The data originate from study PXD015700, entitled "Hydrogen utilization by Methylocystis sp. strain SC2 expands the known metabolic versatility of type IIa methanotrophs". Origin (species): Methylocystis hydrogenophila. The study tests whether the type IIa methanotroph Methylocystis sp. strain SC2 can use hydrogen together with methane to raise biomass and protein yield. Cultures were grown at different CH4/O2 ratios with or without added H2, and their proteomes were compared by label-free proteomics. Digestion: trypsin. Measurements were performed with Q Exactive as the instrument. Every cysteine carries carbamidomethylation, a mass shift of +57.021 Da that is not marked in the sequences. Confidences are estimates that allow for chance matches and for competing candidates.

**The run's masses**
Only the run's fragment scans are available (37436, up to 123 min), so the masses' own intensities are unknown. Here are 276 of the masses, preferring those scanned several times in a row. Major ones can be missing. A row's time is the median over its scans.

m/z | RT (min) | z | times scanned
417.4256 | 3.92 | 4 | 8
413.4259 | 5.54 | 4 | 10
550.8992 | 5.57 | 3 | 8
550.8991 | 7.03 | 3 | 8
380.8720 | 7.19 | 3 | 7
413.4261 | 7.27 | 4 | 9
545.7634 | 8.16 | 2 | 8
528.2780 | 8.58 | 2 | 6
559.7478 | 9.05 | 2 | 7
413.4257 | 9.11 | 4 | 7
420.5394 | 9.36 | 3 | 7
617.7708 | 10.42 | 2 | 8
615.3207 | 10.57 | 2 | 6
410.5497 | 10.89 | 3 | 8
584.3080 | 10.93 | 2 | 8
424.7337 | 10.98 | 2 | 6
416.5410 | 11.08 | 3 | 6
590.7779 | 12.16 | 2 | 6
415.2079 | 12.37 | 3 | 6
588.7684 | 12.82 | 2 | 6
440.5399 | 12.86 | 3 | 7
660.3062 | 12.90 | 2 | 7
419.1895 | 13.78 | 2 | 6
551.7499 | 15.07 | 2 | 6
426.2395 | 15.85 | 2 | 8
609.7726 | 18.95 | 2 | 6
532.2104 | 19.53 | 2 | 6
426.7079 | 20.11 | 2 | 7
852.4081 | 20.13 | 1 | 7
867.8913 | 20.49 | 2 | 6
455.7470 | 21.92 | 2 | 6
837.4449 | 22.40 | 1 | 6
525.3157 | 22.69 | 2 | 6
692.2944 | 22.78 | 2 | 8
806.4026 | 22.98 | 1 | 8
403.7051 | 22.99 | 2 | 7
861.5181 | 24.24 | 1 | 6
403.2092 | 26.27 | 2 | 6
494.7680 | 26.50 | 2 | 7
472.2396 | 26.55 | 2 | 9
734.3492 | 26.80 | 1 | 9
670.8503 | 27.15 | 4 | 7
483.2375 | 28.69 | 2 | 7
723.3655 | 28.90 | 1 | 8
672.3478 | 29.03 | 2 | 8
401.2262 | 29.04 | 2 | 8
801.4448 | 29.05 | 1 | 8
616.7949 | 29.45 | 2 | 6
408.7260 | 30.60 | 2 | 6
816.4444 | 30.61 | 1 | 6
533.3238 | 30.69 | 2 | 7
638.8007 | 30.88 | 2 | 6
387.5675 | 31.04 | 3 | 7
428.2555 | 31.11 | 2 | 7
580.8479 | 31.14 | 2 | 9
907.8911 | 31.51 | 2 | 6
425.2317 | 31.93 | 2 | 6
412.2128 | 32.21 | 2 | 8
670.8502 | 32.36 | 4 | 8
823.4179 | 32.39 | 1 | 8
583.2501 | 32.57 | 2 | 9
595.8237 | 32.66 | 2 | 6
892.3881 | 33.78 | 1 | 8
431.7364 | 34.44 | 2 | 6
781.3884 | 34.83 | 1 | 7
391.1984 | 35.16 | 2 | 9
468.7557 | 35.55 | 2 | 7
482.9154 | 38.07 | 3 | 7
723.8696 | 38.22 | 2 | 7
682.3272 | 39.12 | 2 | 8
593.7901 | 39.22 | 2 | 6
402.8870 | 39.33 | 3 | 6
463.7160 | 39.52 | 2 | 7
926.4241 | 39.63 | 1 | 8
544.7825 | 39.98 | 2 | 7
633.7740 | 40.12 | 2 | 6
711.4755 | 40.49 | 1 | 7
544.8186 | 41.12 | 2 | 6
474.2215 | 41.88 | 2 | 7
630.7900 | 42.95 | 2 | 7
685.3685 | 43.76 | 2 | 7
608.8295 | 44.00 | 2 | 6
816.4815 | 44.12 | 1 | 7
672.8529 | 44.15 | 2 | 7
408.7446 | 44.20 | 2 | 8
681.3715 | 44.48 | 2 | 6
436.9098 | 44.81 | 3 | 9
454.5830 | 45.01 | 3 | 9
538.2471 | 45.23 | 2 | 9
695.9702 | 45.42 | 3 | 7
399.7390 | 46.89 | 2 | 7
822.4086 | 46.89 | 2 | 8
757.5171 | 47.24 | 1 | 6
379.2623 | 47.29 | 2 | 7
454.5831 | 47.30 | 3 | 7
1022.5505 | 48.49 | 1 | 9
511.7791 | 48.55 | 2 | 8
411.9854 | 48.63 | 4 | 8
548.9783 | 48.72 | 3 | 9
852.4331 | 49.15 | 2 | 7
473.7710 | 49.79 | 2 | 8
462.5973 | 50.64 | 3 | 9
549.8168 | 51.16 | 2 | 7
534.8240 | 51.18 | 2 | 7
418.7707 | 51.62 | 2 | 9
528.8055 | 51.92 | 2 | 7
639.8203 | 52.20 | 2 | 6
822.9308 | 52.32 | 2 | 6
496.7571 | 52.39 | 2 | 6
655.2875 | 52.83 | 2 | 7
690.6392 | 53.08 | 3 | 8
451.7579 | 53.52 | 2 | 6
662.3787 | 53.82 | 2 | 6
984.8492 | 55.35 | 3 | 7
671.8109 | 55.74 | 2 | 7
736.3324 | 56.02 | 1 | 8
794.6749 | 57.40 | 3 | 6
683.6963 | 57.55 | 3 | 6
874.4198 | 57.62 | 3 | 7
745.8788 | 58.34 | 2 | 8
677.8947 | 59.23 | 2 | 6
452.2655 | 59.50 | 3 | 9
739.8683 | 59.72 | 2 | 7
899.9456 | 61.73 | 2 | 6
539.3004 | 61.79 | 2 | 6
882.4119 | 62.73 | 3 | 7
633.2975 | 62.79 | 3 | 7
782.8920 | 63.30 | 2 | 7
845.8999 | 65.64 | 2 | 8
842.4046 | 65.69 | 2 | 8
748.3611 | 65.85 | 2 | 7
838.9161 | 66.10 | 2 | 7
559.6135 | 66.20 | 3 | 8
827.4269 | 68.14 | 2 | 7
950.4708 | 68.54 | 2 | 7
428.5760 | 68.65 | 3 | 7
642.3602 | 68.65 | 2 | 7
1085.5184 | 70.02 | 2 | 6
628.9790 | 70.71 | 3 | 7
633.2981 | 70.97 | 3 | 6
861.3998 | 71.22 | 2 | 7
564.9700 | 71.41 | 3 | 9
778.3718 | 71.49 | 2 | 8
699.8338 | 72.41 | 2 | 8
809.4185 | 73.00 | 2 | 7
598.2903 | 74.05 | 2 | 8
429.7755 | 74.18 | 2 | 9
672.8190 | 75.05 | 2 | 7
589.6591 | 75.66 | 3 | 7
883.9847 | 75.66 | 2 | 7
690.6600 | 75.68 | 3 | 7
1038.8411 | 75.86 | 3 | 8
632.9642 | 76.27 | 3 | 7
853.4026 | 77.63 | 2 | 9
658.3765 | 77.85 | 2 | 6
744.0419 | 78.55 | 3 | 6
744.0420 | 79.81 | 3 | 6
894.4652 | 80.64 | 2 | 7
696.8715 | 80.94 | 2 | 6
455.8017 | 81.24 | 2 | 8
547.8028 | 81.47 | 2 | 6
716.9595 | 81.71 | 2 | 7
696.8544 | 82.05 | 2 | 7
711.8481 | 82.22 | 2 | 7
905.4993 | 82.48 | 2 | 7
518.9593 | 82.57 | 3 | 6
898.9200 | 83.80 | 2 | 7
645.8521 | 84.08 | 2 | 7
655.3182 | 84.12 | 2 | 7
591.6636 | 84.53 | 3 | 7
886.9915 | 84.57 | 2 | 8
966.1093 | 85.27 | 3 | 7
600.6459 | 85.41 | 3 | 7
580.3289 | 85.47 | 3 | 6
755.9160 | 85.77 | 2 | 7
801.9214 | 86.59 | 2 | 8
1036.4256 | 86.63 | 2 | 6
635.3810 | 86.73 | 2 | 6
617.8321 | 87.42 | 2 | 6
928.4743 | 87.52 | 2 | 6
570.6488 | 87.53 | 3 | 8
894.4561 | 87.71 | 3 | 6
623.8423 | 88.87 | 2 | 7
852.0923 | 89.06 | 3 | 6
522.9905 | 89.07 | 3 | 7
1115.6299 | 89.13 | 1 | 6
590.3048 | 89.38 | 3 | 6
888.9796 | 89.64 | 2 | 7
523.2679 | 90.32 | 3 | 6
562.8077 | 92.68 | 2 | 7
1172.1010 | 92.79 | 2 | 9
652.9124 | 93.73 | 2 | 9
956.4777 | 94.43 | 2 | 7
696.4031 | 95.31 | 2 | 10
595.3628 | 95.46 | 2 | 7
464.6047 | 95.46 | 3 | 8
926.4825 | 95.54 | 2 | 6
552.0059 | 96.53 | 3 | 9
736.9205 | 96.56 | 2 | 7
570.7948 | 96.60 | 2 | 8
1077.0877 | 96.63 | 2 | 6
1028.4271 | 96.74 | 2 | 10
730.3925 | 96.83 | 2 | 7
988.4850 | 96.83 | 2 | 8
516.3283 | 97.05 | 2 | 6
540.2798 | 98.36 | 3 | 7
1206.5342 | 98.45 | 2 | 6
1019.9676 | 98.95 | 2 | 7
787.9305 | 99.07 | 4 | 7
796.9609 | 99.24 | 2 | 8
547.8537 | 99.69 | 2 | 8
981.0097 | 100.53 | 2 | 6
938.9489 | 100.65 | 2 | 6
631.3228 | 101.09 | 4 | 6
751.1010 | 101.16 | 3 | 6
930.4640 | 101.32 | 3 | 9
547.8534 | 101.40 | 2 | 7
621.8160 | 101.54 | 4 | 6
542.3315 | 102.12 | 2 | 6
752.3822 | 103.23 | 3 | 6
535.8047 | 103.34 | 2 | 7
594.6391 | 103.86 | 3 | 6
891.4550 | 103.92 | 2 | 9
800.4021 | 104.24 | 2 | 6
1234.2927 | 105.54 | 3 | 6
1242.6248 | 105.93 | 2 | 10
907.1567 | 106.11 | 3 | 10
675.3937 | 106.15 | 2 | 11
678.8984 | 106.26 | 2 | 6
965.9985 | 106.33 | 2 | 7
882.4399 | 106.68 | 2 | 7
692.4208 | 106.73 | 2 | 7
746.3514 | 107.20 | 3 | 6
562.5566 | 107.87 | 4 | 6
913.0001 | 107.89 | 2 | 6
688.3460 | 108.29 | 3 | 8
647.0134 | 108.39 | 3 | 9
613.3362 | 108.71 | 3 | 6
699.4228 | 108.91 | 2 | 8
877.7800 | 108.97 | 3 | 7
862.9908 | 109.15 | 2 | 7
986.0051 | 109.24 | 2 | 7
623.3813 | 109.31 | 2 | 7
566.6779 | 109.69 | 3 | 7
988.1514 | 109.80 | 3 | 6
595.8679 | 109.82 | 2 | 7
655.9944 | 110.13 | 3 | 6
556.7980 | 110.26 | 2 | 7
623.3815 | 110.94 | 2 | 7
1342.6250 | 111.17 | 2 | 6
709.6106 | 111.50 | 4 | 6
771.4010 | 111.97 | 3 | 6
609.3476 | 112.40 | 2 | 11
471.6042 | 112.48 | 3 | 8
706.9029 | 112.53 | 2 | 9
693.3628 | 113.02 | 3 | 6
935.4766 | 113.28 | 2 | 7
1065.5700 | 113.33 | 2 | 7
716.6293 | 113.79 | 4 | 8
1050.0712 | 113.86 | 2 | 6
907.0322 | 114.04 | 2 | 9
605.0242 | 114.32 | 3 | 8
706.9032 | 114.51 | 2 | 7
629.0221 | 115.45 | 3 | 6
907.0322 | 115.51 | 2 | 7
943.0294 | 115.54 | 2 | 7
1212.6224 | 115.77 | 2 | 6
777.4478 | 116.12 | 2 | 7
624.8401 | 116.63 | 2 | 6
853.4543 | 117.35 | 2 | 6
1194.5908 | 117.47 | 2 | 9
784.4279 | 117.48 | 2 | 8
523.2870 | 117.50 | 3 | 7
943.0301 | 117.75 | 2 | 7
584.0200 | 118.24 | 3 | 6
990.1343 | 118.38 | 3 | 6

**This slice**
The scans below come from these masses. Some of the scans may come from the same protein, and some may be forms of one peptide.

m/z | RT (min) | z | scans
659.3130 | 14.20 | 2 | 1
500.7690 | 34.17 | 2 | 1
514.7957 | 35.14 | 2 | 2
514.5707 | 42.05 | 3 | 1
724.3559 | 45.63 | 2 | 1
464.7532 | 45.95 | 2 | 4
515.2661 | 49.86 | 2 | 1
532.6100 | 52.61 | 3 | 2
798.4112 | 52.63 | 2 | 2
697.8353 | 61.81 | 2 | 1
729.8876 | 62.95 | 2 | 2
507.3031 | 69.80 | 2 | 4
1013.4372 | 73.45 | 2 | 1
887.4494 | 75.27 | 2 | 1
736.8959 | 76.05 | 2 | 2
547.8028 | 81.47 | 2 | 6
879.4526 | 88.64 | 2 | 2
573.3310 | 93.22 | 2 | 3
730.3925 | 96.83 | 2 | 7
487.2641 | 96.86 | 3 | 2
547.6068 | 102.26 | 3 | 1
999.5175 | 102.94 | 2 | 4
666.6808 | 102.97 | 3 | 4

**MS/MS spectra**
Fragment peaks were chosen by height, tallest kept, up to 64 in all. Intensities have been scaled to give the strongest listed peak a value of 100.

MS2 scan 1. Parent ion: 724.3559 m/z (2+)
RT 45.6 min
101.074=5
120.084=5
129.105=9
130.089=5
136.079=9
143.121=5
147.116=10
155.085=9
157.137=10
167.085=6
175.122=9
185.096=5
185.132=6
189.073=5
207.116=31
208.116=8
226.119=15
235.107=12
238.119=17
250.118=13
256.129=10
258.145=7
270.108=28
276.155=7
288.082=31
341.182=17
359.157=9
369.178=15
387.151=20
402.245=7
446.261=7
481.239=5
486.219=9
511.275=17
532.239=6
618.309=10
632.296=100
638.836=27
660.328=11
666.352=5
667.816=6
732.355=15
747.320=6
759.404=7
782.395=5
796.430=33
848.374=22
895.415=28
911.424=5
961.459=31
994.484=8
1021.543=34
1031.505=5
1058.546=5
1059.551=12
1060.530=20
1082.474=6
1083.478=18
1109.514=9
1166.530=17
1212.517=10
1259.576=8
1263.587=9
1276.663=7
Suggested sequence: LAPGDVYNGDAVEK
Match confidence: 99%
Marked peaks:
  226.119 internal APG
  258.145 y2-H2O
  270.108 internal PGD
  276.155 y2
  369.178 internal PGDV
  446.261 y4
  532.239 internal PGDVY
  618.309 y6
  632.296 y12++
  667.816 y13++
  732.355 y7
  895.415 y8
  994.484 y9
  1109.514 y10
  1166.530 y11
  1263.587 y12

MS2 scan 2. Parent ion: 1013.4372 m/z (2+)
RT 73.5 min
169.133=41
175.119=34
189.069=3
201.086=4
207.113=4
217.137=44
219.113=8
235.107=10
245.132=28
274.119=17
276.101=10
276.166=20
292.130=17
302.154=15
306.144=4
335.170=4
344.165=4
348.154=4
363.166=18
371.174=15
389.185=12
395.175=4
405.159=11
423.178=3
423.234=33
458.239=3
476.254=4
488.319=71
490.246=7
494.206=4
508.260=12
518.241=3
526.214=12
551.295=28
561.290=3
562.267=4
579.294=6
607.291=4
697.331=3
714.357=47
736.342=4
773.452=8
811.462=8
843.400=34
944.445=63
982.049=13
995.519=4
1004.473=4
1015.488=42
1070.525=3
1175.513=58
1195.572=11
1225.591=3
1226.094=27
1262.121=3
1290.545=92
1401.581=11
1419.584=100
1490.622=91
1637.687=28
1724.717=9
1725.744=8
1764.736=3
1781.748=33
Suggested sequence: LMGSFAEDCATEYQFTR
Match confidence: 99%
Marked peaks:
  175.119 y1
  189.069 internal MG
  201.086 internal AE
  207.113 internal SF-CO
  217.137 a2
  219.113 internal FA
  235.107 internal SF
  245.132 b2
  276.101 internal MGS
  276.166 y2
  292.130 internal YQ
  302.154 b3
  306.144 internal SFA
  348.154 internal FAE
  363.166 internal GSFA
  371.174 b4-H2O
  389.185 b4
  423.234 y3
  518.241 b5-H2O
  551.295 y4
  579.294 a6
  607.291 b6
  697.331 y5-NH3
  714.357 y5
  843.400 y6
  944.445 y7
  1015.488 y8
  1175.513 y9
  1290.545 y10
  1401.581 y11-H2O
  1419.584 y11
  1490.622 y12
  1637.687 y13
  1724.717 y14
  1781.748 y15

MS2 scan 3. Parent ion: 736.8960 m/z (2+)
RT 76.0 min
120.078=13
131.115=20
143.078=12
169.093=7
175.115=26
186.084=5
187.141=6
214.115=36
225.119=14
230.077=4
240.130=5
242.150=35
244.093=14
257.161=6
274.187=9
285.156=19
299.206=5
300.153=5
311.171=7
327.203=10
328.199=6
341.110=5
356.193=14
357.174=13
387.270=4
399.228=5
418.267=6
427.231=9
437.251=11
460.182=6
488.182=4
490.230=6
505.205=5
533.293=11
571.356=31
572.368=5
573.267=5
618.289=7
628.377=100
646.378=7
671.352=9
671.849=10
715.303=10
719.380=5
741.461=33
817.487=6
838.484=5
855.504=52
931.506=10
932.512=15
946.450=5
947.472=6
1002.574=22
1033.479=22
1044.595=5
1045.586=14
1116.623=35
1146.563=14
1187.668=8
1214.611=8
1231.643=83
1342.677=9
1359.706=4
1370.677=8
Suggested sequence: IQDNFNLGPSLVR
Match confidence: 99%
Marked peaks:
  230.077 internal DN
  242.150 b2
  244.093 internal QD
  257.161 y2-NH3
  274.187 y2
  357.174 b3
  387.270 y3
  505.205 internal QDNF
  571.356 y5
  618.289 b5
  628.377 y6
  671.352 y12-H2O++
  671.849 y12-H2O++ 13C
  715.303 b6-NH3
  741.461 y7
  838.484 y8-NH3
  855.504 y8
  1002.574 y9
  1116.623 y10
  1214.611 y11-NH3
  1231.643 y11
  1342.677 y12-NH3
  1359.706 y12
Probably co-isolated: AAAAAAIDAVIDGITK (2+, m/z 735.91): b4 285.156, b5 356.193, y4 418.267, b6 427.231, y5 533.293, y6 646.378, y9 931.506, y10 1044.595

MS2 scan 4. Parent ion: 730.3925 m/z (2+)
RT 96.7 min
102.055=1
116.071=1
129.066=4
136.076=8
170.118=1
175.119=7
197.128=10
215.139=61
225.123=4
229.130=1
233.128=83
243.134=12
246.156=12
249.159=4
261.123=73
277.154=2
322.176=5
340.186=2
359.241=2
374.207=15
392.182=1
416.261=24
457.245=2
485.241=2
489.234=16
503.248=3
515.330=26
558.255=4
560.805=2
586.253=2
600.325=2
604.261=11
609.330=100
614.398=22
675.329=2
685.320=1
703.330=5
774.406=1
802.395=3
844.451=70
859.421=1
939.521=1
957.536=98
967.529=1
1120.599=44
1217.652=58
Suggested sequence: EIPYIDDVVGIAR
Match confidence: 99%
Marked peaks:
  102.055 a1
  136.076 Imm-Y
  175.119 y1
  215.139 a2
  225.123 b2-H2O
  229.130 y2-NH3
  233.128 internal PY-CO
  243.134 b2
  246.156 y2
  249.159 internal YI-CO
  261.123 internal PY
  277.154 internal YI
  322.176 b3-H2O
  340.186 b3
  359.241 y3
  374.207 internal IPY
  392.182 internal YID
  416.261 y4
  485.241 b4-H2O
  489.234 internal PYID
  503.248 b4
  515.330 y5
  560.805 y10++
  600.325 y11-H2O++
  604.261 internal PYIDD
  609.330 y11++
  614.398 y6
  703.330 internal PYIDDV
  844.451 y8
  939.521 y9-H2O
  957.536 y9
  1120.599 y10
  1217.652 y11

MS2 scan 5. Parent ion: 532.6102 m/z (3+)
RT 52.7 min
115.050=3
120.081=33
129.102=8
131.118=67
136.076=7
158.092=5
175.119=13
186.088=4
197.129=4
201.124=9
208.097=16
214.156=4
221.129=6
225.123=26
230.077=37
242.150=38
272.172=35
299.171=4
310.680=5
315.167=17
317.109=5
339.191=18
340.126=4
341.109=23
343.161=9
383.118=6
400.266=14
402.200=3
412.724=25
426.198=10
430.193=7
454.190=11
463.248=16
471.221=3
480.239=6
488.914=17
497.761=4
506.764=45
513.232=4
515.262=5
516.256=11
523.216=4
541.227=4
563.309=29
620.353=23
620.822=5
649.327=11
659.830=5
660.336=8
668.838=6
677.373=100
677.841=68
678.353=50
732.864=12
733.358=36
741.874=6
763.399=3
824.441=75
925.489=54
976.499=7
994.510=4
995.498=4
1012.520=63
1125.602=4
Suggested sequence: LQGGDLSTFGGYKPR
Match confidence: 99%
Marked peaks:
  115.050 internal GG
  120.081 Imm-F
  136.076 Imm-Y
  158.092 y1-NH3
  175.119 y1
  186.088 internal QG
  201.124 internal LS
  214.156 a2
  225.123 b2-NH3
  230.077 internal GGD
  242.150 b2
  272.172 y2
  299.171 b3
  310.680 y5++
  339.191 y6++
  343.161 internal GGDL
  400.266 y3
  412.724 y7++
  454.190 b5-NH3
  463.248 y8++
  471.221 b5
  497.761 y9-H2O++
  506.764 y9++
  563.309 y10++
  620.353 y5
  620.822 y11++
  649.327 y12++
  668.838 y13-H2O++
  677.373 y6
  677.841 y13++
  732.864 y14-H2O++
  733.358 y14-NH3++
  741.874 y14++
  824.441 y7
  925.489 y8
  994.510 y9-H2O
  995.498 y9-NH3
  1012.520 y9
  1125.602 y10

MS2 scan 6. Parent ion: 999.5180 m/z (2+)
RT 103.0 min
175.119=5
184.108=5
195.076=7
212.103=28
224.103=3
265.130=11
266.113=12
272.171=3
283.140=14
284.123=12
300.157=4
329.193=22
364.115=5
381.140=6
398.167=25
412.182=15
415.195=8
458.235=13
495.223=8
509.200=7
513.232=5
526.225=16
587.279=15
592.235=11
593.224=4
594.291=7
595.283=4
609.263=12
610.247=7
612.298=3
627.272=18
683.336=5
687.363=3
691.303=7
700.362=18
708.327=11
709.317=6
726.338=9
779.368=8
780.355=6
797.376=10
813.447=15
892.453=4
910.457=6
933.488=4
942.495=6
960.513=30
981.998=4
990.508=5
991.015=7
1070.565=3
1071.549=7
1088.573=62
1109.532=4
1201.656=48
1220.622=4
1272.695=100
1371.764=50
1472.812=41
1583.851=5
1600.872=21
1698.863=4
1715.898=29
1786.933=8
Suggested sequence: NPADQTVAIQFLLEEGPR
Match confidence: 99%
Marked peaks:
  175.119 y1
  184.108 a2
  195.076 b2-NH3
  212.103 b2
  265.130 b3-H2O
  266.113 b3-NH3
  272.171 y2
  283.140 b3
  284.123 internal PAD
  329.193 y3
  381.140 b4-NH3
  398.167 b4
  412.182 internal PADQ
  458.235 y4
  509.200 b5-NH3
  513.232 internal PADQT
  526.225 b5
  587.279 y5
  609.263 b6-H2O
  610.247 b6-NH3
  612.298 internal PADQTV
  627.272 b6
  683.336 y6-NH3
  700.362 y6
  708.327 b7-H2O
  709.317 b7-NH3
  726.338 b7
  779.368 b8-H2O
  780.355 b8-NH3
  797.376 b8
  813.447 y7
  892.453 b9-H2O
  910.457 b9
  933.488 y17-H2O++
  942.495 y17++
  960.513 y8
  990.508 parent-H2O++
  991.015 parent-H2O++ 13C
  1070.565 y9-H2O
  1071.549 y9-NH3
  1088.573 y9
  1201.656 y10
  1272.695 y11
  1371.764 y12
  1472.812 y13
  1583.851 y14-NH3
  1600.872 y14
  1698.863 y15-NH3
  1715.898 y15
  1786.933 y16

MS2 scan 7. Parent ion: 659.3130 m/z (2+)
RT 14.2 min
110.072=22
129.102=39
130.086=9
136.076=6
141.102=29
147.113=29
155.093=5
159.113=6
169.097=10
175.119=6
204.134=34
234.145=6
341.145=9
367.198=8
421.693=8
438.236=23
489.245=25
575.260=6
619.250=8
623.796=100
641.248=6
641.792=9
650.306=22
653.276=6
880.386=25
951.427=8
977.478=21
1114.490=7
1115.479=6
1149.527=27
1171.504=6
Suggested sequence: APGDGNRPDAYGK
Match confidence: 99%
Marked peaks:
  129.102 y1-H2O
  130.086 y1-NH3
  136.076 Imm-Y
  141.102 a2
  147.113 y1
  169.097 b2
  204.134 y2
  341.145 b4
  367.198 y3
  438.236 y4
  489.245 y9++
  575.260 y11++
  623.796 y12++
  650.306 y6
  880.386 b9
  951.427 b10
  977.478 y9
  1114.490 b11
  1149.527 y11
  1171.504 b12

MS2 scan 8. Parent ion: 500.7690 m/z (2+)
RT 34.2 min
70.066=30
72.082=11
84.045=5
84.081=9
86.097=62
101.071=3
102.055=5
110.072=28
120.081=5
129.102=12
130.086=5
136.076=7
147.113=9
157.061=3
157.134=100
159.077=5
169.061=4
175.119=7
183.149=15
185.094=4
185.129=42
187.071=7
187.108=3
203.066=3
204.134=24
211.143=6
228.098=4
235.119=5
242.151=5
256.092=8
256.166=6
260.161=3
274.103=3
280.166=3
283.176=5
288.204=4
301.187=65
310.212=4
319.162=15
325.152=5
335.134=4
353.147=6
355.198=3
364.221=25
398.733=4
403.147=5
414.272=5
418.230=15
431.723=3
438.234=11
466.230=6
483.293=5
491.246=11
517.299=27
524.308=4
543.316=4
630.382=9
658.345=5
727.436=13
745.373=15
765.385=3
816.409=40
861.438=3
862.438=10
Suggested sequence: AIASDELPGK
Match confidence: 99%
Marked peaks:
  70.066 Imm-P
  84.045 Imm-E-H2O
  84.081 Imm-K-NH3
  86.097 Imm-L/I
  102.055 Imm-E
  129.102 y1-H2O
  130.086 y1-NH3
  147.113 y1
  157.134 a2
  159.077 internal AS
  183.149 internal LP-CO
  185.129 b2
  187.108 y2-NH3
  203.066 internal SD
  204.134 y2
  211.143 internal LP
  256.092 internal ASD-H2O
  256.166 b3
  274.103 internal ASD
  283.176 y3-H2O
  301.187 y3
  403.147 internal ASDE
  414.272 y4
  543.316 y5
  658.345 y6
  745.373 y7
  816.409 y8

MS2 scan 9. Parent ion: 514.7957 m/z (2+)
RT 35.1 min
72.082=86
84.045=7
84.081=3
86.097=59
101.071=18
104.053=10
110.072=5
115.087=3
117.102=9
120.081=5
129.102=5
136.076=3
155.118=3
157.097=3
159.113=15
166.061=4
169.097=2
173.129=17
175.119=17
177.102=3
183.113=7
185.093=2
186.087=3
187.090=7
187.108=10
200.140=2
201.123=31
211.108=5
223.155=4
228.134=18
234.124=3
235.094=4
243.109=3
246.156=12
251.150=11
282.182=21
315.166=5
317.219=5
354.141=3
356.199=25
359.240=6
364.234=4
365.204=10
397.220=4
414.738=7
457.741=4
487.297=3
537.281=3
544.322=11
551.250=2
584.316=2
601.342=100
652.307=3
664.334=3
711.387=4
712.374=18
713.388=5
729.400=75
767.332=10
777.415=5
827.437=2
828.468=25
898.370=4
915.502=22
Suggested sequence: LSVQGGQIAR
Match confidence: 99%
Marked peaks:
  72.082 Imm-V
  84.045 Imm-Q-NH3
  86.097 Imm-L/I
  101.071 Imm-Q
  159.113 internal SV-CO
  169.097 internal SV-H2O
  173.129 a2
  175.119 y1
  183.113 b2-H2O
  186.087 internal QG
  187.108 internal SV
  200.140 internal VQ-CO
  201.123 b2
  228.134 internal VQ
  243.109 internal QGG
  246.156 y2
  282.182 b3-H2O
  315.166 internal SVQ
  359.240 y3
  365.204 y7++
  414.738 y8++
  487.297 y4
  544.322 y5
  584.316 y6-NH3
  601.342 y6
  712.374 y7-NH3
  729.400 y7
  828.468 y8
  915.502 y9

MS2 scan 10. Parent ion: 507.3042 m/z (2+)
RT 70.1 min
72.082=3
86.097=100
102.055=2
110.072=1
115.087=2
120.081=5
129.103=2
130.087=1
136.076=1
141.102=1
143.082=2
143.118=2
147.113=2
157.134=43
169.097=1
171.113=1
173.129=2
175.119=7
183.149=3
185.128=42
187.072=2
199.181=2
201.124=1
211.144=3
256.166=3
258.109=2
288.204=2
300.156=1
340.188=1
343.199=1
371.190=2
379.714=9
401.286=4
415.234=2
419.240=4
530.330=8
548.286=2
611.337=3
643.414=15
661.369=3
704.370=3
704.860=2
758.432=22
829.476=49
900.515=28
Suggested sequence: IAADLELIR
Match confidence: 99%
Marked peaks:
  86.097 Imm-L/I
  102.055 Imm-E
  115.087 internal AA-CO
  143.082 internal AA
  157.134 a2
  175.119 y1
  185.128 b2
  187.072 internal AD
  256.166 b3
  258.109 internal AAD
  288.204 y2
  300.156 internal ADL
  343.199 a4
  371.190 b4
  401.286 y3
  530.330 y4
  643.414 y5
  829.476 y7
  900.515 y8

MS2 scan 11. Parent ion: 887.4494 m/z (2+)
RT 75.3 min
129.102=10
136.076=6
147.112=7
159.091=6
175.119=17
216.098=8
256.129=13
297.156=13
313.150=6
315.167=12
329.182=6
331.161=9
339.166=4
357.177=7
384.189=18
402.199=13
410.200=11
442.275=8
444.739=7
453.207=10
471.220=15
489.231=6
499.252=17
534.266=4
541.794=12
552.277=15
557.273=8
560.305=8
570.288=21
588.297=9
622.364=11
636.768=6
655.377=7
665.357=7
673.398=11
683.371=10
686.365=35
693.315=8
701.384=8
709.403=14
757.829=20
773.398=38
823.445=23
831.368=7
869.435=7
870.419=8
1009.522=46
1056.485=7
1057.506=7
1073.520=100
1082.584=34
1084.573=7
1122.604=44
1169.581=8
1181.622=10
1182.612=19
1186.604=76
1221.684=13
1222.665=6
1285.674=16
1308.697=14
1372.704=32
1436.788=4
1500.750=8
Suggested sequence: SSVGASVLWNSPM(ox)GPIR
Match confidence: 99%
Marked peaks:
  159.091 Imm-W
  175.119 y1
  216.098 internal GAS
  256.129 b3-H2O
  313.150 b4-H2O
  315.167 internal SVGA
  331.161 b4
  384.189 b5-H2O
  402.199 b5
  442.275 y4
  471.220 b6-H2O
  489.231 b6
  560.305 a7
  570.288 b7-H2O
  588.297 b7
  622.364 y6-CH4SO
  683.371 b8-H2O
  686.365 y6
  701.384 b8
  709.403 y7-CH4SO
  773.398 y7
  823.445 y8-CH4SO
  870.419 y8-NH3
  1009.522 y9-CH4SO
  1056.485 y9-NH3
  1073.520 y9
  1122.604 y10-CH4SO
  1169.581 y10-NH3
  1186.604 y10
  1285.674 y11
  1372.704 y12

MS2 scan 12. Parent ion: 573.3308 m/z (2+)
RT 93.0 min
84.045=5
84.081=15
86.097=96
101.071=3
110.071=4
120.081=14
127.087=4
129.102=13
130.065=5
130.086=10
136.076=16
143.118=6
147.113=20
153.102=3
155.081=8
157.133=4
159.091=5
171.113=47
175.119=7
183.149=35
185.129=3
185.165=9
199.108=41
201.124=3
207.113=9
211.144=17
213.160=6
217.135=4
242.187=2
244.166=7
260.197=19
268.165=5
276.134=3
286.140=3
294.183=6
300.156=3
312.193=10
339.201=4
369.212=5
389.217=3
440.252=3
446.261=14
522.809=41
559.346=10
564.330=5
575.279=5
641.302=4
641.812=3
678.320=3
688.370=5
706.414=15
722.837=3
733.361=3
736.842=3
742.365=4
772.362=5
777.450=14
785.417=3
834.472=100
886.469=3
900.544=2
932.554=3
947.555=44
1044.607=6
Suggested sequence: TPIGAFLGELK
Match confidence: 99%
Marked peaks:
  84.045 Imm-E-H2O
  84.081 Imm-K-NH3
  86.097 Imm-L/I
  120.081 Imm-F
  129.102 y1-H2O
  130.086 y1-NH3
  147.113 y1
  171.113 a2
  183.149 internal PI-CO
  199.108 b2
  211.144 internal PI
  242.187 y2-H2O
  260.197 y2
  268.165 internal PIG
  276.134 internal GAF
  294.183 b3-H2O
  300.156 internal LGE
  312.193 b3
  339.201 internal PIGA
  369.212 b4
  389.217 internal IGAF
  440.252 b5
  446.261 y4
  522.809 y10++
  559.346 y5
  564.330 parent-H2O++
  706.414 y6
  777.450 y7
  834.472 y8
  886.469 b9
  947.555 y9
  1044.607 y10

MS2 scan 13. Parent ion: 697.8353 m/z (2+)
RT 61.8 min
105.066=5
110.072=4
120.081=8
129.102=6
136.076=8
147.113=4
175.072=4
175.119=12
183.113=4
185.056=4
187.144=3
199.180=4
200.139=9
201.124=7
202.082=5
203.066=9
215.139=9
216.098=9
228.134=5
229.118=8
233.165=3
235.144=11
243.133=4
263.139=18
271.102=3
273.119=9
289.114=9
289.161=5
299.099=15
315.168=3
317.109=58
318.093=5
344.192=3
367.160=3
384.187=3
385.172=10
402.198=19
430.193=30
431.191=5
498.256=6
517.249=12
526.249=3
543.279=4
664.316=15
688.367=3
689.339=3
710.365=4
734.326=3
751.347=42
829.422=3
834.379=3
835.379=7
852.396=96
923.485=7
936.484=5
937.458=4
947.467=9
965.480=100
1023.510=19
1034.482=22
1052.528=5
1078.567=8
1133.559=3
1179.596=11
Suggested sequence: DSNILTSFNNNR
Match confidence: 99%
Marked peaks:
  120.081 Imm-F
  175.072 a2
  175.119 y1
  185.056 b2-H2O
  187.144 internal LT-CO
  200.139 internal NI-CO
  202.082 internal SN
  203.066 b2
  215.139 internal LT
  228.134 internal NI
  289.114 a3
  289.161 y2
  299.099 b3-H2O
  315.168 internal SNI
  317.109 b3
  402.198 a4
  430.193 b4
  517.249 y4
  526.249 b5-NH3
  543.279 b5
  664.316 y5
  734.326 y6-NH3
  751.347 y6
  834.379 y7-H2O
  852.396 y7
  947.467 y8-H2O
  965.480 y8
  1078.567 y9

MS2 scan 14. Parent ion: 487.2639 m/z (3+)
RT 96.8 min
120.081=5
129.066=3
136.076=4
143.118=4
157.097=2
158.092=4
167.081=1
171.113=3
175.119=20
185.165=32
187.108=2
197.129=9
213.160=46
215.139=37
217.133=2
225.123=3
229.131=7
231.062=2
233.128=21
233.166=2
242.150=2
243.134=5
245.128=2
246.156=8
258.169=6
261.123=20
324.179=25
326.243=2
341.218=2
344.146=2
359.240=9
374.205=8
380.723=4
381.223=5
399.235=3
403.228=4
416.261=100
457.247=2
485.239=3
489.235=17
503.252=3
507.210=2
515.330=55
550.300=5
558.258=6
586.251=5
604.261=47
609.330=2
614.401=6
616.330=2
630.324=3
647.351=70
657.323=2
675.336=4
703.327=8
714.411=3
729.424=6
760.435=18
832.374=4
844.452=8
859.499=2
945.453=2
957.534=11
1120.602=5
The same neutral mass as scan 4, at another charge and at about the same time. Shared peaks include scan 4's y3, y4, y5, y6, y8, y9, y10 and y11++.
Suggested sequence: EIPYIDDVVGIAR
Match confidence: 99%
Marked peaks:
  136.076 Imm-Y
  143.118 internal GI-CO
  157.097 internal VG
  158.092 y1-NH3
  171.113 internal GI
  175.119 y1
  215.139 a2
  225.123 b2-H2O
  229.131 y2-NH3
  231.062 internal DD
  233.128 internal PY-CO
  242.150 internal GIA
  243.134 b2
  246.156 y2
  258.169 y5++
  261.123 internal PY
  341.218 internal VGIA
  344.146 internal IDD
  359.240 y3
  374.205 y10+++
  399.235 y4-NH3
  416.261 y4
  485.239 b4-H2O
  489.235 internal PYID
  503.252 b4
  507.210 internal YIDD
  515.330 y5
  604.261 internal PYIDD
  609.330 y11++
  614.401 y6
  616.330 b5
  703.327 internal PYIDDV
  729.424 y7
  844.452 y8
  945.453 b8
  957.534 y9
  1120.602 y10

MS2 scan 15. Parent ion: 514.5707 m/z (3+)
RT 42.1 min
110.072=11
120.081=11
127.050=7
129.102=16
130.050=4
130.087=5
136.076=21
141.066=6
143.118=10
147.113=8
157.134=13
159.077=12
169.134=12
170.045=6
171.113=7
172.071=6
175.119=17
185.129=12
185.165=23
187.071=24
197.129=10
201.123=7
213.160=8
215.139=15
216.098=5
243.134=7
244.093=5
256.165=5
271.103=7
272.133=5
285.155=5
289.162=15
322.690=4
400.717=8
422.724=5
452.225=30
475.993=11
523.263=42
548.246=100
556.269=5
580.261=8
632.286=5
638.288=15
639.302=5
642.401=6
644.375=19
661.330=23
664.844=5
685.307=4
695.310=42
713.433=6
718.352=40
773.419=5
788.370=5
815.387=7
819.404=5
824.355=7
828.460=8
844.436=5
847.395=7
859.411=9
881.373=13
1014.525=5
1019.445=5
Suggested sequence: REFDIGEGDAYNR
Match confidence: 60%
Competing matches: REFDLGEGDAYNR (35%)
The I/L forms fit the peaks equally well.
Marked peaks, assuming the first:
  120.081 Imm-F
  136.076 Imm-Y
  143.118 internal IG-CO
  159.077 internal GE-CO
  171.113 internal IG
  175.119 y1
  187.071 internal GE
  244.093 internal GEG
  272.133 y2-NH3
  289.162 y2
  452.225 y3
  523.263 y4
  548.246 b4
  638.288 y5
  661.330 b5
  695.310 y6
  718.352 b6
  819.404 a7
  824.355 y7
  847.395 b7
  881.373 y8
  1019.445 b9

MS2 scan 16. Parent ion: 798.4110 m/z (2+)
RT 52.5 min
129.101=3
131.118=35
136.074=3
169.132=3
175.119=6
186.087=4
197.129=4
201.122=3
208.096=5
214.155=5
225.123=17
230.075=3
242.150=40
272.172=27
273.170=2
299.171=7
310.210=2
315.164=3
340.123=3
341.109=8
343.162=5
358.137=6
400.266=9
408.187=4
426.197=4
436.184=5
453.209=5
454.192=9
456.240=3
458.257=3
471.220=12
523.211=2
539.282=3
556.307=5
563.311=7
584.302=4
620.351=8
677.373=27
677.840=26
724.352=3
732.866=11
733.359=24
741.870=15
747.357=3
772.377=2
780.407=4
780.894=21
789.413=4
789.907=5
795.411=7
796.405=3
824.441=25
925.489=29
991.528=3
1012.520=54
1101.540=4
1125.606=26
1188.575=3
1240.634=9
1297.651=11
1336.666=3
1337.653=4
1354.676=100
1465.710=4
Same neutral mass as scan 5, in a different charge state and at about the same time. Recurring here: that scan's y6, y7, y8, y9, y10, y10++, y13++ and y14++.
Suggested sequence: LQGGDLSTFGGYKPR
Match confidence: 99%
Marked peaks:
  136.074 Imm-Y
  175.119 y1
  186.087 internal QG
  201.122 internal LS
  214.155 a2
  225.123 b2-NH3
  230.075 internal GGD
  242.150 b2
  272.172 y2
  299.171 b3
  343.162 internal GGDL
  358.137 internal QGGD
  400.266 y3
  453.209 b5-H2O
  454.192 b5-NH3
  471.220 b5
  556.307 a6
  563.311 y10++
  584.302 b6
  620.351 y5
  677.373 y6
  677.840 y13++
  732.866 y14-H2O++
  733.359 y14-NH3++
  741.870 y14++
  772.377 b8
  789.413 parent-H2O++
  789.907 parent-H2O++ 13C
  824.441 y7
  925.489 y8
  1012.520 y9
  1125.606 y10
  1240.634 y11
  1297.651 y12
  1336.666 y13-H2O
  1337.653 y13-NH3
  1354.676 y13
  1465.710 y14-NH3

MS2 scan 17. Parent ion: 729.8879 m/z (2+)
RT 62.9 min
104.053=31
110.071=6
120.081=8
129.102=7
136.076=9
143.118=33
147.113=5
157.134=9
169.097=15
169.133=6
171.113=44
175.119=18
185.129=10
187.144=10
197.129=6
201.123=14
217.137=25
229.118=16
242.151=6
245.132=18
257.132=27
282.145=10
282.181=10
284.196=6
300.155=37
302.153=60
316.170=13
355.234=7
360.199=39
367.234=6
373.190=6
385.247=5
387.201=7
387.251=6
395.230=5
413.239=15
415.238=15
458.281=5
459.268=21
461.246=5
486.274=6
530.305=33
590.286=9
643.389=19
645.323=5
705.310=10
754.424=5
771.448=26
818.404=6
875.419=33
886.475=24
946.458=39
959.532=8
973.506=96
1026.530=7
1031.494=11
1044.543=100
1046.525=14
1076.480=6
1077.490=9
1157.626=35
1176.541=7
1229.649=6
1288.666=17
Suggested sequence: AVMLASDQLAVGGAR
Match confidence: 99%
Marked peaks:
  104.053 Imm-M
  143.118 a2
  157.134 internal LA-CO
  171.113 b2
  175.119 y1
  185.129 internal LA
  217.137 internal ML-CO
  242.151 internal QL
  245.132 internal ML
  284.196 internal LAV
  302.153 b3
  316.170 internal MLA
  360.199 y4
  415.238 b4
  458.281 a5
  459.268 y5
  486.274 b5
  530.305 y6
  643.389 y7
  754.424 y8-NH3
  771.448 y8
  886.475 y9
  973.506 y10
  1026.530 y11-H2O
  1044.543 y11
  1157.626 y12
  1288.666 y13

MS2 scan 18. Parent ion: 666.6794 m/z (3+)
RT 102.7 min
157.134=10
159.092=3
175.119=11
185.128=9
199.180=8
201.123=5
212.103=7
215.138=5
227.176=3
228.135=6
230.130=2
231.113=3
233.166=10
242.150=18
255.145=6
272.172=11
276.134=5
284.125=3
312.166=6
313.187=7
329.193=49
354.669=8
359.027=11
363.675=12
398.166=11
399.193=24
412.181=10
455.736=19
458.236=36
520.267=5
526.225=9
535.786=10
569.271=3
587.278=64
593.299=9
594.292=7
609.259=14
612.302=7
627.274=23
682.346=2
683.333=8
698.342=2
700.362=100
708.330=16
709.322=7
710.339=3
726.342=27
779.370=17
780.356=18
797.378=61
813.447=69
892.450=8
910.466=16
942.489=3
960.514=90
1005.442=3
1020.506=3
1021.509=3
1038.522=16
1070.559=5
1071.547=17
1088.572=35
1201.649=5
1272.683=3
The same neutral mass as scan 6, in a different charge state and at about the same time. Recurring here: scan 6's y5, y6, y7, y8, y9, y10, y11 and y17++.
Suggested sequence: NPADQTVAIQFLLEEGPR
Match confidence: 99%
Marked peaks:
  157.134 internal AI-CO
  175.119 y1
  185.128 internal AI
  199.180 internal LL-CO
  201.123 internal TV
  212.103 b2
  227.176 internal LL
  242.150 internal IQ
  255.145 a3
  272.172 y2
  276.134 internal QF
  284.125 internal PAD
  312.166 y3-NH3
  313.187 internal AIQ
  329.193 y3
  398.166 b4
  412.181 internal PADQ
  458.236 y4
  526.225 b5
  535.786 y9-H2O++
  569.271 y5-H2O
  587.278 y5
  609.259 b6-H2O
  612.302 internal PADQTV
  627.274 b6
  682.346 y6-H2O
  683.333 y6-NH3
  698.342 a7
  700.362 y6
  708.330 b7-H2O
  709.322 b7-NH3
  726.342 b7
  779.370 b8-H2O
  780.356 b8-NH3
  797.378 b8
  813.447 y7
  892.450 b9-H2O
  910.466 b9
  942.489 y17++
  960.514 y8
  1020.506 b10-H2O
  1021.509 b10-H2O 13C
  1038.522 b10
  1070.559 y9-H2O
  1071.547 y9-NH3
  1088.572 y9
  1201.649 y10
  1272.683 y11

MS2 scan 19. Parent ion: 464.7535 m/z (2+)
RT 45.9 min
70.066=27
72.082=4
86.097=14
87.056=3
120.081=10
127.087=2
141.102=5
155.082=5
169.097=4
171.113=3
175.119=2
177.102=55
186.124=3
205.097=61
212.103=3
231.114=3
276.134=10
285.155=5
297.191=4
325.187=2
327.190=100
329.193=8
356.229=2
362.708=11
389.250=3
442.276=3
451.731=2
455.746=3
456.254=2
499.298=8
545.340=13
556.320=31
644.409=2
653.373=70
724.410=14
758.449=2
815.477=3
Suggested sequence: GFAPGGIGPR
Match confidence: 99%
Marked peaks:
  70.066 Imm-P
  86.097 Imm-L/I
  120.081 Imm-F
  127.087 internal PG-CO
  141.102 internal AP-CO
  155.082 internal PG
  169.097 internal AP
  171.113 internal GI
  175.119 y1
  177.102 a2
  205.097 b2
  212.103 internal PGG
  276.134 b3
  285.155 internal GGIG
  325.187 internal PGGI
  327.190 y7++
  329.193 y3
  362.708 y8++
  442.276 y4
  455.746 parent-H2O++
  499.298 y5
  556.320 y6
  653.373 y7
  724.410 y8

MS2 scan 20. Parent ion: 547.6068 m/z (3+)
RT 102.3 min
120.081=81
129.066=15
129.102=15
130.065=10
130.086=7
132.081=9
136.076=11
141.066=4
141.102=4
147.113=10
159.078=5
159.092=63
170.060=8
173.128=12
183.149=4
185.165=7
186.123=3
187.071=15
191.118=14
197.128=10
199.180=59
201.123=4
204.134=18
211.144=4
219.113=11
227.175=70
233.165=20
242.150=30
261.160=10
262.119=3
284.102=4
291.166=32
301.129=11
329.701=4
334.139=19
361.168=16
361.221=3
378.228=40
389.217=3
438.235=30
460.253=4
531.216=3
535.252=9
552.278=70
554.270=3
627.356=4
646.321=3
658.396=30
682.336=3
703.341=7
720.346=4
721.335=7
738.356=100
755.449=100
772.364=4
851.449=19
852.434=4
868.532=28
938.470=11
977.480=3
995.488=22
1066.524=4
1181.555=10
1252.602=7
Suggested sequence: unidentified

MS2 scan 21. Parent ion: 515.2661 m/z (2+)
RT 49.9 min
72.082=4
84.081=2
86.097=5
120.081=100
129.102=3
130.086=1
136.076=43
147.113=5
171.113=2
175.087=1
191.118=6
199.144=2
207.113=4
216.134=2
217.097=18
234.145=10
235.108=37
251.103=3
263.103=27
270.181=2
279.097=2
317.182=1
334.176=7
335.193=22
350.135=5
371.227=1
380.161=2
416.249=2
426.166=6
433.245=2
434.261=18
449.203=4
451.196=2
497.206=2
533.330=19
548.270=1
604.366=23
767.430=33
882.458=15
Suggested sequence: FDYAVVTSK
Match confidence: 99%
Marked peaks:
  72.082 Imm-V
  84.081 Imm-K-NH3
  120.081 Imm-F
  129.102 y1-H2O
  130.086 y1-NH3
  136.076 Imm-Y
  147.113 y1
  171.113 internal AV
  199.144 internal VV
  216.134 y2-H2O
  234.145 y2
  235.108 a2
  251.103 internal DY-CO
  263.103 b2
  270.181 internal AVV
  279.097 internal DY
  317.182 y3-H2O
  334.176 internal YAV
  335.193 y3
  350.135 internal DYA
  371.227 internal AVVT
  416.249 y4-H2O
  426.166 b3
  433.245 internal YAVV
  434.261 y4
  449.203 internal DYAV
  497.206 b4
  533.330 y5
  604.366 y6
  767.430 y7
  882.458 y8

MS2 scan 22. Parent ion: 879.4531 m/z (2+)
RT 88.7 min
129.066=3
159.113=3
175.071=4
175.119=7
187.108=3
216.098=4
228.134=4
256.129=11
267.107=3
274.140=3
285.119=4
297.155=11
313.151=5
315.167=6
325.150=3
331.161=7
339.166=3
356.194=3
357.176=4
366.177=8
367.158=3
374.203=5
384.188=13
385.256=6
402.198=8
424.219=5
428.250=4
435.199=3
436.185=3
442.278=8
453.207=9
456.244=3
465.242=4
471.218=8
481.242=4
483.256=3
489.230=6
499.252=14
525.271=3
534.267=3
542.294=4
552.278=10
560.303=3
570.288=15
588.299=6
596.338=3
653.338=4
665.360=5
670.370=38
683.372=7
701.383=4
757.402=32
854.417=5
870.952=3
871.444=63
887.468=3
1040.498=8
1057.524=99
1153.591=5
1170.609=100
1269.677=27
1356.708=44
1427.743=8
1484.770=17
Against scan 11, this peptide measures about 15.99 Da lighter. The peaks in common include that scan's b4, b5, b6, b7, b8, y1 and y4. Moved by the same mass: that scan's y6 to 670.370, y7 to 757.402, y9 to 1057.524, y10 to 1170.609, y11 to 1269.677.
Suggested sequence: SSVGASVLWNSPMGPIR
Match confidence: 99%
Marked peaks:
  129.066 internal GA
  159.113 internal SV-CO
  175.071 b2
  175.119 y1
  187.108 internal SV
  216.098 internal GAS
  228.134 internal VGA
  256.129 b3-H2O
  274.140 b3
  313.151 b4-H2O
  315.167 internal SVGA
  331.161 b4
  374.203 a5
  384.188 b5-H2O
  385.256 y3
  402.198 b5
  442.278 y4
  471.218 b6-H2O
  489.230 b6
  560.303 a7
  570.288 b7-H2O
  588.299 b7
  653.338 y6-NH3
  670.370 y6
  683.372 b8-H2O
  701.383 b8
  757.402 y7
  854.417 y8-NH3
  871.444 y8
  887.468 b9
  1040.498 y9-NH3
  1057.524 y9
  1153.591 y10-NH3
  1170.609 y10
  1269.677 y11
  1356.708 y12
  1427.743 y13
  1484.770 y14

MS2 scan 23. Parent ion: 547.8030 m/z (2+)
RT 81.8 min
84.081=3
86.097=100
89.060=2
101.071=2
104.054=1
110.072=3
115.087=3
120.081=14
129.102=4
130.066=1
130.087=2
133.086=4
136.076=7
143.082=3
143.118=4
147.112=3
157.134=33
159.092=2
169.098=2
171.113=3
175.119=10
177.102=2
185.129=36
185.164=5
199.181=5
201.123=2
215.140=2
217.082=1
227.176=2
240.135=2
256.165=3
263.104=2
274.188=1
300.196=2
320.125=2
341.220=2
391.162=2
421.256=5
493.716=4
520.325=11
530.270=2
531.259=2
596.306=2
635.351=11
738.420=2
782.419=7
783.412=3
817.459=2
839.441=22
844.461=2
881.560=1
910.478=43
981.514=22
Suggested sequence: IAAGFDVFVR
Match confidence: 99%
Marked peaks:
  86.097 Imm-L/I
  115.087 internal AA-CO
  120.081 Imm-F
  143.082 internal AA
  157.134 a2
  175.119 y1
  185.129 b2
  256.165 b3
  263.104 internal FD
  274.188 y2
  320.125 internal GFD
  391.162 internal AGFD
  421.256 y3
  520.325 y4
  635.351 y5
  782.419 y6
  839.441 y7
  910.478 y8
  981.514 y9

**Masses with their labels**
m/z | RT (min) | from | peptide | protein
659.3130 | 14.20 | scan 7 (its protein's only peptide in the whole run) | APGDGNRPDAYGK | TIGR02302 family protein (A0ABX6EKK7) (rests on one peptide)
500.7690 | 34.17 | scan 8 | AIASDELPGK | Acetyl-CoA C-acyltransferase (A0ABX6EJH4)
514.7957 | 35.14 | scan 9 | LSVQGGQIAR | bamA
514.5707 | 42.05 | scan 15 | REFDIGEGDAYNR (I or L uncertain) | bamA
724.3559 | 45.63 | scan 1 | LAPGDVYNGDAVEK | bamA
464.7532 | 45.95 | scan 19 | GFAPGGIGPR | bamA
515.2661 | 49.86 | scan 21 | FDYAVVTSK | bamA
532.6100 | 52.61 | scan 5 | LQGGDLSTFGGYKPR | bamA
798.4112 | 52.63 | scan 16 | LQGGDLSTFGGYKPR | bamA
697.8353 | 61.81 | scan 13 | DSNILTSFNNNR | bamA
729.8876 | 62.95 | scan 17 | AVMLASDQLAVGGAR | Acetyl-CoA C-acyltransferase (A0ABX6EJH4)
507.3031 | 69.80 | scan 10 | IAADLELIR | bamA
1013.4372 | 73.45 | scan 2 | LMGSFAEDCATEYQFTR | Acetyl-CoA C-acyltransferase (A0ABX6EJH4)
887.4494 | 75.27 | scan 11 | SSVGASVLWNSPM(ox)GPIR | bamA
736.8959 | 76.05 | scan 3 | IQDNFNLGPSLVR | bamA
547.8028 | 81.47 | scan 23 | IAAGFDVFVR | bamA
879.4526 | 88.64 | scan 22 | SSVGASVLWNSPMGPIR | bamA
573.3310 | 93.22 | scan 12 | TPIGAFLGELK | Acetyl-CoA C-acyltransferase (A0ABX6EJH4)
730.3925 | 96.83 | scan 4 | EIPYIDDVVGIAR | bamA
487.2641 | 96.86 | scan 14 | EIPYIDDVVGIAR | bamA
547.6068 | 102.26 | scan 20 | unassigned | -
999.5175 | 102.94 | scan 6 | NPADQTVAIQFLLEEGPR | bamA
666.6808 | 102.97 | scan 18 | NPADQTVAIQFLLEEGPR | bamA

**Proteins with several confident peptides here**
- Scans 1, 3, 4, 5, 6, 9, 10, 11, 13, 14, 15, 16, 18, 19, 21, 22 and 23: 13 peptides of Outer membrane protein assembly factor BamA (bamA, A0A3G8M9K9, Methylocystis rosea). These scans cover residues 155-163, 227-240, 266-283, 304-316, 394-403, 419-428, 577-639 and 727-752 of its 769 residues.
- Scans 2, 8, 12 and 17: 4 peptides of Acetyl-CoA C-acyltransferase (F7D13_12845, A0ABX6EJH4, Methylocystis rosea). These scans cover residues 15-25, 97-111, 160-176 and 216-225 of its 396 residues.